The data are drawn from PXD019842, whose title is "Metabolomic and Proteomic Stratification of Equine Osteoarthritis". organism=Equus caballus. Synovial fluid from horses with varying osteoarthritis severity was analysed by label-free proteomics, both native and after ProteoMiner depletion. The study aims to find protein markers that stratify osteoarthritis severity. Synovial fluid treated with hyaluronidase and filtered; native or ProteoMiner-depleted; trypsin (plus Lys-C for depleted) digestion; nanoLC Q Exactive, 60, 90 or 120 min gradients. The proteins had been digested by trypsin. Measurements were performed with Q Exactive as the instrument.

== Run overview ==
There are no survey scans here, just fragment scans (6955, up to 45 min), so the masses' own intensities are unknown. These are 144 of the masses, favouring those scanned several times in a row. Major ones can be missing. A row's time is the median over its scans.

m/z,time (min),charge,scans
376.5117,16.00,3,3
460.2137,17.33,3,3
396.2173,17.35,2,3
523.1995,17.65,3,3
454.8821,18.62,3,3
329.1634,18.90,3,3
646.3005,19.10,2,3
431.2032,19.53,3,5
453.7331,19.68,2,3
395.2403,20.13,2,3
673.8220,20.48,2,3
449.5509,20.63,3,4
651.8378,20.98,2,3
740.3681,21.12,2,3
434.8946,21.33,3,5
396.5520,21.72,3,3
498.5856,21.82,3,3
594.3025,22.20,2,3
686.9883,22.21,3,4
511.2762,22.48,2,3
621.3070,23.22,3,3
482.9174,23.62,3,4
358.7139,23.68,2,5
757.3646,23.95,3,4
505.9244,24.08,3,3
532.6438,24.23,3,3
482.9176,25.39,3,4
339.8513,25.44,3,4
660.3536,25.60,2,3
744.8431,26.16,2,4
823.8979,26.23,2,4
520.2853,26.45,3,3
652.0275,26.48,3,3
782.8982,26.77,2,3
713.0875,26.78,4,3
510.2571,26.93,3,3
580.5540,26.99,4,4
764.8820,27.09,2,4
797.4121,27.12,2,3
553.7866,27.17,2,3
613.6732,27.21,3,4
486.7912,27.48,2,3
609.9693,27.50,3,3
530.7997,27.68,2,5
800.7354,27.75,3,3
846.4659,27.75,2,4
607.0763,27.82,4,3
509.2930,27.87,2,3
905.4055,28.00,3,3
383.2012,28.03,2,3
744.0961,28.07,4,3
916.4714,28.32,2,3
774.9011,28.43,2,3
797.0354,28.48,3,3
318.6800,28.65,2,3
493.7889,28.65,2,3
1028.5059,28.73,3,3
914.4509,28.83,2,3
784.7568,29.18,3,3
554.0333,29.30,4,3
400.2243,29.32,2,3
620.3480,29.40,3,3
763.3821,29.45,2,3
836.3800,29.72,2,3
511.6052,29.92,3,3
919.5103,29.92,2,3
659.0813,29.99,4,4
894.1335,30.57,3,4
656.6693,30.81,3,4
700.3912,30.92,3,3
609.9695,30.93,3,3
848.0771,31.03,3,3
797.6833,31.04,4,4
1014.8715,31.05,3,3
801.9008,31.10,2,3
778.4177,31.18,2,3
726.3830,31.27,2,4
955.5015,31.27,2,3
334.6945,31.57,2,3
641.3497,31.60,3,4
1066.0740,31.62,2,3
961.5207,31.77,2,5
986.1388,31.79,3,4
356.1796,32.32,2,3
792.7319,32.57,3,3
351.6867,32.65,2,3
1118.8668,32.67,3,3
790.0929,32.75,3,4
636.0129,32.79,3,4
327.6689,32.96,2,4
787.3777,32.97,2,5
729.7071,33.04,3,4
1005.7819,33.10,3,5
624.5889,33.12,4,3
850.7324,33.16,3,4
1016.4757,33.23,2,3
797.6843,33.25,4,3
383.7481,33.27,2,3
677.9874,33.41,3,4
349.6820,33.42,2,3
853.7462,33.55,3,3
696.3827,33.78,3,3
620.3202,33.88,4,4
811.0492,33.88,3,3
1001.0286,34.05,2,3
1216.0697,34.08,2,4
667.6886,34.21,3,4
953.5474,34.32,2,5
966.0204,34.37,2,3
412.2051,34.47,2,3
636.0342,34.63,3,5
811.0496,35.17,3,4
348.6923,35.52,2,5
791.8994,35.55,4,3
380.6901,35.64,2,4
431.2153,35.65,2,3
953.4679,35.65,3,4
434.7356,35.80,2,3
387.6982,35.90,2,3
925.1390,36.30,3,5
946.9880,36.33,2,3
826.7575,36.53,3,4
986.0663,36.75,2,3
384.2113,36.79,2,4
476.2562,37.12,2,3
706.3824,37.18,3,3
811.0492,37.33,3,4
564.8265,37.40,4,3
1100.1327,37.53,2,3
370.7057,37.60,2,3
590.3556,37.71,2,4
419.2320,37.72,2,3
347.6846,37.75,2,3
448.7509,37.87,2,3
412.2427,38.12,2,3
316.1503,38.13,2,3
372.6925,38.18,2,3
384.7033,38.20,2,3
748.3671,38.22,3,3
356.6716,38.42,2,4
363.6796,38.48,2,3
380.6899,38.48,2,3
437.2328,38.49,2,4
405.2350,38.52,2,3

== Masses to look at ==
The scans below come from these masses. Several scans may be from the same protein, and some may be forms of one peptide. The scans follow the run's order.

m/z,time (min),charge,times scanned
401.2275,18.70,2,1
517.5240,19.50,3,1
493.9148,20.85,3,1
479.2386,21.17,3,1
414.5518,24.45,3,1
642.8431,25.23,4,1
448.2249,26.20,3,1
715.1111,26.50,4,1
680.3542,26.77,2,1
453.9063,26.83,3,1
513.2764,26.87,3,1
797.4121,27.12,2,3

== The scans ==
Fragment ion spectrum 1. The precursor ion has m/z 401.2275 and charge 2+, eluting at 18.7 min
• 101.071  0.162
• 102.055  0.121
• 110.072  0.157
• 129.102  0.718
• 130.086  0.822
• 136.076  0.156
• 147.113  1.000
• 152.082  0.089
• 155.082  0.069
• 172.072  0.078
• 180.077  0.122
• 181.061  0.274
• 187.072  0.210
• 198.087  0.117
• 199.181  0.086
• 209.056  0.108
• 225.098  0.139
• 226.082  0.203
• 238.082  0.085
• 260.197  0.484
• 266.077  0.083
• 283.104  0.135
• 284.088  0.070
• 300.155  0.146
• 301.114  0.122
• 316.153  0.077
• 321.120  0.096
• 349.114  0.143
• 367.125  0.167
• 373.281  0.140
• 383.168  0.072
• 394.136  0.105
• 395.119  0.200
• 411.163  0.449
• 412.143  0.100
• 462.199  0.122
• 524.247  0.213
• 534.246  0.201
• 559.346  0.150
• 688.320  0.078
Explained peaks: 147.113 (y1 +K); 260.197 (y2 +L); 373.281 (y3 +I); 559.346 (y5 +GE); 129.102 (y1-H2O); 130.086 (y1-NH3); 225.098 (b2-H2O); 226.082 (b2-NH3); 283.104 (b3-NH3); 411.163 (b4-H2O); 412.143 (b4-NH3); 524.247 (b5-H2O); 101.071 (a1); 172.072 (NG internal); 187.072 (GE internal); 300.155 (GEI internal); 301.114 (NGE internal); 102.055 (immonium E)
Best match: QNGEILK (0.99)
Source protein: Ig mu chain C region (IGHM, A0A9L0S925)

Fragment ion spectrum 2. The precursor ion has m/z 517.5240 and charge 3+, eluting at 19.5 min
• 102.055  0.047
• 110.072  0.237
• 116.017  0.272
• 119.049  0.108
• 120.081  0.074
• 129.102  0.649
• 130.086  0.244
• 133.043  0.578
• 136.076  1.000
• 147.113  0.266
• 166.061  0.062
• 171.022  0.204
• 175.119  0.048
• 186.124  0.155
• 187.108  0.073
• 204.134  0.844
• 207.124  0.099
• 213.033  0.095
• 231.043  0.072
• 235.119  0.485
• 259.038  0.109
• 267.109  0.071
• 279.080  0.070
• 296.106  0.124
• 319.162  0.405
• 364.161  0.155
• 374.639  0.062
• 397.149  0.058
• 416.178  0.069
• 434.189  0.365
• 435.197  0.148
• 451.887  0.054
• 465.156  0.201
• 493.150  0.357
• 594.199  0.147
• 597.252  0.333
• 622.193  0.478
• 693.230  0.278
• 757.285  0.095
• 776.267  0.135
Explained peaks: 147.113 (y1 +K); 204.134 (y2 +G); 319.162 (y3 +D); 434.189 (y4 +D); 597.252 (y5 +Y); 757.285 (y6 +C(cam)); 259.038 (b2 +C(pyrocam)D); 493.150 (b4 +PH); 622.193 (b5 +E); 693.230 (b6 +A); 129.102 (y1-H2O); 130.086 (y1-NH3); 186.124 (y2-H2O); 187.108 (y2-NH3); 416.178 (y4-H2O); 776.267 (b7-H2O); 116.017 (a1); 231.043 (a2); 465.156 (a4); 594.199 (a5); 207.124 (PH-CO internal); 235.119 (PH internal); 267.109 (HE internal); 364.161 (PHE internal); 435.197 (PHEA internal); 102.055 (immonium E); 110.072 (immonium H); 133.043 (immonium C(cam)); 136.076 (immonium Y)
Best match: C(pyrocam)DPHEATC(cam)YDDGK (0.75)
Source protein: Fibronectin (FN1, Q28377), if the peptide is right

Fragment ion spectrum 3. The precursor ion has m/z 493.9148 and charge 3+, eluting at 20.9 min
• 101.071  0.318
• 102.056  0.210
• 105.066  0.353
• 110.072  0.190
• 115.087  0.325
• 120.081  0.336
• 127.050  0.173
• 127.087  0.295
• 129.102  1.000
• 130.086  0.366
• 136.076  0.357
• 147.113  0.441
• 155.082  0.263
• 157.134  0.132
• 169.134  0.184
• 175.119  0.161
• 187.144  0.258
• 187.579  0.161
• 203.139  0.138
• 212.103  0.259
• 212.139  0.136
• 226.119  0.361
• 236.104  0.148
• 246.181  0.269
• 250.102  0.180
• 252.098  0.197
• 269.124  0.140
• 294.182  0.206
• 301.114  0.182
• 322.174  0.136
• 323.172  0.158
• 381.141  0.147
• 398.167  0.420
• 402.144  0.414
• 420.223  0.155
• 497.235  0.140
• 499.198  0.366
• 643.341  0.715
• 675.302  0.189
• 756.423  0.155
Explained peaks: 147.113 (y1 +K); 246.181 (y2 +V); 643.341 (y6); 322.174 (y6^2); 756.423 (y7 +L); 402.144 (b4); 499.198 (b5 +P); 129.102 (y1-H2O); 130.086 (y1-NH3); 269.124 (PNG internal); 301.114 (NGE internal); 323.172 (PPQ internal); 398.167 (PNGE internal); 420.223 (PPPQ internal); 497.235 (PNGEV internal); 101.071 (immonium Q); 102.056 (immonium E)
Best match: SC(cam)GPPPQLPNGEVK (0.90)
Source protein: Complement factor H (CFH, F7E3H8)

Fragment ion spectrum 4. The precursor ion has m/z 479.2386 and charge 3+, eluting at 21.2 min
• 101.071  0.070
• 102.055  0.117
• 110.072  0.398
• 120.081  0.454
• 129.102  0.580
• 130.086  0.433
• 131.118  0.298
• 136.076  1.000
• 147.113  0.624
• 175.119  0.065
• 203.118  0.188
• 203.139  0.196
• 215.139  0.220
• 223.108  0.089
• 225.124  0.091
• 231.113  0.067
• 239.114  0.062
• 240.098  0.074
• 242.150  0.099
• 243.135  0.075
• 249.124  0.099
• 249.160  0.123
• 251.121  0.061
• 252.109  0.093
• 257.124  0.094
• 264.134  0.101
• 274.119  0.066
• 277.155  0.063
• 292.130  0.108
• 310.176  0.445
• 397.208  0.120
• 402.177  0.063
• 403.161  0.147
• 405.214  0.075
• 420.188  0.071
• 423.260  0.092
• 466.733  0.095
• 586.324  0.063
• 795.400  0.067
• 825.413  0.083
Explained peaks: 147.113 (y1 +K); 310.176 (y2 +Y); 397.208 (y3 +S); 795.400 (y7); 466.733 (y8^2 +H); 243.135 (b2 +IE); 129.102 (y1-H2O); 130.086 (y1-NH3); 225.124 (b2-H2O); 215.139 (a2); 252.109 (NH internal); 102.055 (immonium E); 110.072 (immonium H); 120.081 (immonium F); 136.076 (immonium Y)
Best match: IEFNHNANVSYK (0.99)
Source protein: Complement factor H (CFH, F7E3H8)

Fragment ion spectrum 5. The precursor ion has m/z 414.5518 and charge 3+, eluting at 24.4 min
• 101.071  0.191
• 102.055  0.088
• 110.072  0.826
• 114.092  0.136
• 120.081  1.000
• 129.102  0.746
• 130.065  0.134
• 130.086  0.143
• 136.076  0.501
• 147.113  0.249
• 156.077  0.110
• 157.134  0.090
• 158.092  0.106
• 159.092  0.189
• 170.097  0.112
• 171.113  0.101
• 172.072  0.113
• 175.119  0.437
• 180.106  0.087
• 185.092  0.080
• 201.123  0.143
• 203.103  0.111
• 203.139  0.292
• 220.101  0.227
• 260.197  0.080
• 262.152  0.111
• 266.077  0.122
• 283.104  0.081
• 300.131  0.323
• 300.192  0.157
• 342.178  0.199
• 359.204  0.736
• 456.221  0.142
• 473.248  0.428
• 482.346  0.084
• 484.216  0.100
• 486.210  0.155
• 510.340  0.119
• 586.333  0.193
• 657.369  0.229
Explained peaks: 175.119 (y1 +R); 262.152 (y2 +S); 359.204 (y3 +P); 180.106 (y3^2); 473.248 (y4 +N); 586.333 (y5 +L); 657.369 (y6 +A); 172.072 (b2 +NG); 300.131 (b3 +Q); 486.210 (b4 +W); 158.092 (y1-NH3); 342.178 (y3-NH3); 456.221 (y4-NH3); 283.104 (b3-NH3); 101.071 (immonium Q); 159.092 (immonium W)
Best match: NGQWVALNPSR (0.99)
Source protein: Complement factor H (CFH, F7E3H8)

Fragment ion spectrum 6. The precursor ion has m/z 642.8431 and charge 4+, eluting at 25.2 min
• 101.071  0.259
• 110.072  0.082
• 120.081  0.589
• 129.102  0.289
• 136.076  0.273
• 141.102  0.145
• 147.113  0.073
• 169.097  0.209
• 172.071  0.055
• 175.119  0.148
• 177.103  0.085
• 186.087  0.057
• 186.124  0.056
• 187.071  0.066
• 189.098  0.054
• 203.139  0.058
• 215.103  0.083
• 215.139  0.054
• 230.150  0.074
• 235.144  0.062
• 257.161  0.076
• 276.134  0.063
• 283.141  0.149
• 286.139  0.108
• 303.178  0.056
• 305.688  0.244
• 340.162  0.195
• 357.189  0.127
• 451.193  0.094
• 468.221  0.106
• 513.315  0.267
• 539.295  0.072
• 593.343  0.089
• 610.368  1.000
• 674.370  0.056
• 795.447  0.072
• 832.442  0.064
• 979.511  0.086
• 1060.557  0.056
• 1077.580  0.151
Explained peaks: 175.119 (y1 +R); 303.178 (y2 +Q); 513.315 (y4 +PI); 257.161 (y4^2); 610.368 (y5 +P); 305.688 (y5^2); 795.447 (y7 +GQ); 1077.580 (y10 +PAN); 539.295 (y10^2); 230.150 (b2 +TK); 674.370 (b6); 832.442 (b8 +TG); 979.511 (b9 +F); 593.343 (y5-NH3); 1060.557 (y10-NH3); 141.102 (PA-CO internal); 169.097 (PA internal); 172.071 (NG internal); 186.087 (AN internal); 187.071 (DA internal); 215.103 (VD internal); 215.139 (TI internal); 276.134 (FQ internal); 283.141 (PAN internal); 286.139 (VDA internal); 340.162 (PANG internal); 468.221 (PANGQ internal); 101.071 (immonium Q); 120.081 (immonium F)
Best match: TKTETITGFQVDAVPANGQPPIQR (0.90)
Source protein: Fibronectin (FN1, Q28377)

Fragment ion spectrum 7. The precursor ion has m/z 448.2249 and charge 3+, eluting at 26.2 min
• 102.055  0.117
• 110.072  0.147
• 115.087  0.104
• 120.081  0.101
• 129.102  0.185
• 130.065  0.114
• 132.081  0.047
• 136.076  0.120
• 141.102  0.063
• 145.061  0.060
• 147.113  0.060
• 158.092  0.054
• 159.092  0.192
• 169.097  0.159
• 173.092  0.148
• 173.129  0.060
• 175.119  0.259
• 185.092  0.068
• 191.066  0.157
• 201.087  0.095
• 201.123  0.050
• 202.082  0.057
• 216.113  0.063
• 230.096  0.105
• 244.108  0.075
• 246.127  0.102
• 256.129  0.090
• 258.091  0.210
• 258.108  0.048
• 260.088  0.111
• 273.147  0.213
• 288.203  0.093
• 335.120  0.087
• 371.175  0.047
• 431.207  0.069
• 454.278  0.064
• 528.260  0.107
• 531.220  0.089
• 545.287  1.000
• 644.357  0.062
Explained peaks: 175.119 (y1 +R); 288.203 (y2 +L); 545.287 (y4 +PC(cam)); 273.147 (y4^2); 644.357 (y5 +V); 201.087 (b2 +AE); 258.108 (b3 +G); 531.220 (b5 +WS); 158.092 (y1-NH3); 431.207 (y3-NH3); 528.260 (y4-NH3); 173.092 (a2); 141.102 (PA-CO internal); 169.097 (PA internal); 185.092 (SP internal); 216.113 (GW-CO internal); 230.096 (PC(cam)-CO internal); 244.108 (GW internal); 256.129 (SPA internal); 258.091 (PC(cam) internal); 371.175 (PC(cam)L internal); 102.055 (immonium E); 159.092 (immonium W)
Best match: AEGWSPAVPC(cam)LR (0.99)
Source protein: Complement factor H (CFH, F7E3H8)

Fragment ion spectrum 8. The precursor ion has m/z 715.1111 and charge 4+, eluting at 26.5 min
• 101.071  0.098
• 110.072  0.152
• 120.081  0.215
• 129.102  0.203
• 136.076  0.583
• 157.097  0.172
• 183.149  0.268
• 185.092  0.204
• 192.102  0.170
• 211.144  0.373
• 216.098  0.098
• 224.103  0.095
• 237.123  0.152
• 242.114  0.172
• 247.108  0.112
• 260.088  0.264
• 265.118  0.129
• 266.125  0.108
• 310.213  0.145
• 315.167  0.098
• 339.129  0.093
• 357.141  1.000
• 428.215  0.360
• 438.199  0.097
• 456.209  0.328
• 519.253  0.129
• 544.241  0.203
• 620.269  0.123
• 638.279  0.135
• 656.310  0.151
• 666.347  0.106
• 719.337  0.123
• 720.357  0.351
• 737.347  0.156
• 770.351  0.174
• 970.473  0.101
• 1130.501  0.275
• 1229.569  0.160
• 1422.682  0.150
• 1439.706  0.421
Explained peaks: 519.253 (y5); 656.310 (y6 +H); 770.351 (y7 +N); 970.473 (y9 +TV); 1130.501 (y10 +C(cam)); 1229.569 (y11 +V); 1439.706 (y13 +PL); 720.357 (y13^2); 265.118 (b2 +YT); 638.279 (b6); 737.347 (b7 +V); 129.102 (y1-H2O); 1422.682 (y13-NH3); 247.108 (b2-H2O); 620.269 (b6-H2O); 719.337 (b7-H2O); 237.123 (a2); 157.097 (PS-CO internal); 183.149 (LP-CO internal); 185.092 (PS internal); 211.144 (LP internal); 216.098 (SQ internal); 224.103 (PSG-H2O internal); 242.114 (PSG internal); 260.088 (SGD internal); 310.213 (VPL internal); 315.167 (SQV internal); 357.141 (PSGD internal); 456.209 (PSGDV internal); 101.071 (immonium Q); 110.072 (immonium H); 136.076 (immonium Y)
Best match: YTASSQVLLPSGDVPLVC(cam)TVNHSNGNK (0.90)
Source protein: Ig mu chain C region (IGHM, A0A9L0S925)

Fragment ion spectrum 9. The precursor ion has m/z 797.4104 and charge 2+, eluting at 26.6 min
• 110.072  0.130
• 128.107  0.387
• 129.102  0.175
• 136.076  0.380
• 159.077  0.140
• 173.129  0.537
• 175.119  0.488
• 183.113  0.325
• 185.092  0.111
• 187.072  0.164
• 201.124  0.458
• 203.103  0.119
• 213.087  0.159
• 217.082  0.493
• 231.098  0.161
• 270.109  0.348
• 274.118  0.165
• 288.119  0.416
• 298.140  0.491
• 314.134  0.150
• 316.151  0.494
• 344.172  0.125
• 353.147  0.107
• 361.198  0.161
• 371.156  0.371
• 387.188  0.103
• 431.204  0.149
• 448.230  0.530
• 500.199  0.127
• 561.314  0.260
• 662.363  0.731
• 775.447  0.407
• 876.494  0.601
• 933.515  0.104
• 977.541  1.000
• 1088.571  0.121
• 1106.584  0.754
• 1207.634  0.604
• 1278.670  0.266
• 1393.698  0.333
Explained peaks: 175.119 (y1 +R); 361.198 (y2 +W); 448.230 (y3 +S); 561.314 (y4 +I); 662.363 (y5 +T); 775.447 (y6 +I); 876.494 (y7 +T); 977.541 (y8 +T); 1106.584 (y9 +E); 1207.634 (y10 +T); 1278.670 (y11 +A); 1393.698 (y12 +D); 201.124 (b2 +VT); 316.151 (b3 +D); 387.188 (b4 +A); 344.172 (y2-NH3); 431.204 (y3-NH3); 1088.571 (y9-H2O); 183.113 (b2-H2O); 298.140 (b3-H2O); 173.129 (a2); 159.077 (DA-CO internal); 185.092 (TT-H2O internal); 187.072 (DA internal); 203.103 (TT internal); 213.087 (TE-H2O internal); 217.082 (TD internal); 231.098 (TE internal); 270.109 (TDA-H2O internal); 274.118 (SW internal); 288.119 (TDA internal)
Best match: VTDATETTITISWR (0.99)
Source protein: Fibronectin (FN1, Q28377)

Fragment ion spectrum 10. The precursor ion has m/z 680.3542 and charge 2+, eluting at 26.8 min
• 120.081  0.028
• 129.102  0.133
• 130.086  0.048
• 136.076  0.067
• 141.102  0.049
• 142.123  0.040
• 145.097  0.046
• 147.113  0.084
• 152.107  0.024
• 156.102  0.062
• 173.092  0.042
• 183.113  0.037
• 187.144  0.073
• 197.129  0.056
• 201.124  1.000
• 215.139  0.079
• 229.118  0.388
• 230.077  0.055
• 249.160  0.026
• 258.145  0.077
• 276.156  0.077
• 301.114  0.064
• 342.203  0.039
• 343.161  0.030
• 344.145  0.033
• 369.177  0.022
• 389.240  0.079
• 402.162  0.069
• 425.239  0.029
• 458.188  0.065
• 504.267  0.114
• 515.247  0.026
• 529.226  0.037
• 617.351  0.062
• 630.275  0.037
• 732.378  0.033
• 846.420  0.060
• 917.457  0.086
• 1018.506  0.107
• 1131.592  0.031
Explained peaks: 147.113 (y1 +K); 276.156 (y2 +E); 389.240 (y3 +I); 504.267 (y4 +D); 617.351 (y5 +I); 732.378 (y6 +D); 846.420 (y7 +N); 917.457 (y8 +A); 1018.506 (y9 +T); 1131.592 (y10 +L); 229.118 (b2 +DI); 342.203 (b3 +L); 129.102 (y1-H2O); 130.086 (y1-NH3); 258.145 (y2-H2O); 425.239 (b4-H2O); 201.124 (a2); 145.097 (TA-CO internal); 173.092 (TA internal); 187.144 (LT-CO internal); 197.129 (LT-H2O internal); 215.139 (LT internal); 230.077 (ND internal); 301.114 (AND internal); 343.161 (NDI internal); 344.145 (DID internal); 402.162 (TAND internal); 458.188 (NDID internal)
Best match: DILTANDIDIEK (0.99)
Source protein: Apolipoprotein D (APOD, A0A9L0SZP4)

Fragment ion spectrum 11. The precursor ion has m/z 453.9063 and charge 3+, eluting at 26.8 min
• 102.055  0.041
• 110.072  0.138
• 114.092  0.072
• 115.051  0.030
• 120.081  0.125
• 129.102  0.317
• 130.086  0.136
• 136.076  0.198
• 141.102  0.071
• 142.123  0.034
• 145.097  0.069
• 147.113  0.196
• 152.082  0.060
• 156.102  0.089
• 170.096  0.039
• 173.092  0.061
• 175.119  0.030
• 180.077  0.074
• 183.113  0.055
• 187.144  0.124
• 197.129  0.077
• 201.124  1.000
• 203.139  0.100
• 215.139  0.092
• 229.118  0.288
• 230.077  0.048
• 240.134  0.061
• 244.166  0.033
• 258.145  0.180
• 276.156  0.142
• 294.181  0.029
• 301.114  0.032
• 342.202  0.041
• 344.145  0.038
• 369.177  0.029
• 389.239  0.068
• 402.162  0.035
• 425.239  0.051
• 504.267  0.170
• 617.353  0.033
Same neutral mass as scan 10, in a different charge state and at about the same time. Shared peaks include scan 10's b2, b3, y1, y2, y3, y4 and y5.
Explained peaks: 147.113 (y1 +K); 276.156 (y2 +E); 389.239 (y3 +I); 504.267 (y4 +D); 617.353 (y5 +I); 229.118 (b2 +DI); 342.202 (b3 +L); 129.102 (y1-H2O); 130.086 (y1-NH3); 258.145 (y2-H2O); 425.239 (b4-H2O); 201.124 (a2); 145.097 (TA-CO internal); 173.092 (TA internal); 187.144 (LT-CO internal); 197.129 (LT-H2O internal); 215.139 (LT internal); 230.077 (ND internal); 301.114 (AND internal); 344.145 (DID internal); 402.162 (TAND internal); 102.055 (immonium E)
Best match: DILTANDIDIEK (0.99)
Source protein: Apolipoprotein D (APOD, A0A9L0SZP4)

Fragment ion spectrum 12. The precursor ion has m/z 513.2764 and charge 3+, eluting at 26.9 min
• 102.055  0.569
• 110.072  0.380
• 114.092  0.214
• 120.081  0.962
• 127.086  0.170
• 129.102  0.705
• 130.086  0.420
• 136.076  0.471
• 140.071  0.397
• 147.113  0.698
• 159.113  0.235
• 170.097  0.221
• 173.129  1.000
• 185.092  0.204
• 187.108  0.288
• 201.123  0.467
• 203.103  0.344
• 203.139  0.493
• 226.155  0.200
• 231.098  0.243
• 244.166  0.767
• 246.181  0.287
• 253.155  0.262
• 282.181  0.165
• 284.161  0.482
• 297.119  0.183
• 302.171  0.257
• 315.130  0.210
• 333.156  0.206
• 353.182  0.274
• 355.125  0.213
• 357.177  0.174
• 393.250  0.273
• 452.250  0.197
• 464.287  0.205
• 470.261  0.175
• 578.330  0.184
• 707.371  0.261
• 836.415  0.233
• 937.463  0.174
Explained peaks: 147.113 (y1 +K); 246.181 (y2 +V); 393.250 (y3 +F); 464.287 (y4 +A); 578.330 (y5 +N); 707.371 (y6 +E); 836.415 (y7 +E); 937.463 (y8 +T); 187.108 (b2 +VS); 129.102 (y1-H2O); 130.086 (y1-NH3); 282.181 (b3-H2O); 470.261 (b5-H2O); 159.113 (a2); 284.161 (SIT-H2O internal); 297.119 (ENA-H2O internal); 302.171 (SIT internal); 315.130 (ENA internal); 333.156 (NAF internal); 102.055 (immonium E); 120.081 (immonium F)
Best match: VSITSITEENAFVK (0.99)
Source protein: Complement C5 (C5, A0A9L0RMF3)

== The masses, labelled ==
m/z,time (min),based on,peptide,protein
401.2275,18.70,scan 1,QNGEILK,IGHM
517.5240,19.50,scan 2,C(pyrocam)DPHEATC(cam)YDDGK (uncertain),"FN1, if the peptide is right"
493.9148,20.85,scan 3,SC(cam)GPPPQLPNGEVK,CFH
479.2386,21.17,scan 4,IEFNHNANVSYK,CFH
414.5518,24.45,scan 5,NGQWVALNPSR,CFH
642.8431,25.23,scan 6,TKTETITGFQVDAVPANGQPPIQR,FN1
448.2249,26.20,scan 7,AEGWSPAVPC(cam)LR,CFH
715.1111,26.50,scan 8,YTASSQVLLPSGDVPLVC(cam)TVNHSNGNK,IGHM
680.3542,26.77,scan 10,DILTANDIDIEK,APOD
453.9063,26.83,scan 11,DILTANDIDIEK,APOD
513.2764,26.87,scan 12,VSITSITEENAFVK,Complement C5 (A0A9L0RMF3)
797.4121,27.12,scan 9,VTDATETTITISWR,FN1

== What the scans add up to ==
- Scans 1 and 8: 2 peptides of Ig mu chain C region (IGHM, A0A9L0S925). These scans cover residues 135-161 and 328-334 of its 519 residues.
- Scans 3, 4, 5 and 7: 4 peptides of Complement factor H (CFH, F7E3H8). These scans cover residues 76-86, 384-395, 637-650 and 777-788 of its 1192 residues.
- Scans 6 and 9: 2 peptides of Fibronectin (FN1, Q28377). These scans cover residues 1913-1950 of its 2477 residues. Scan 2 may belong here too.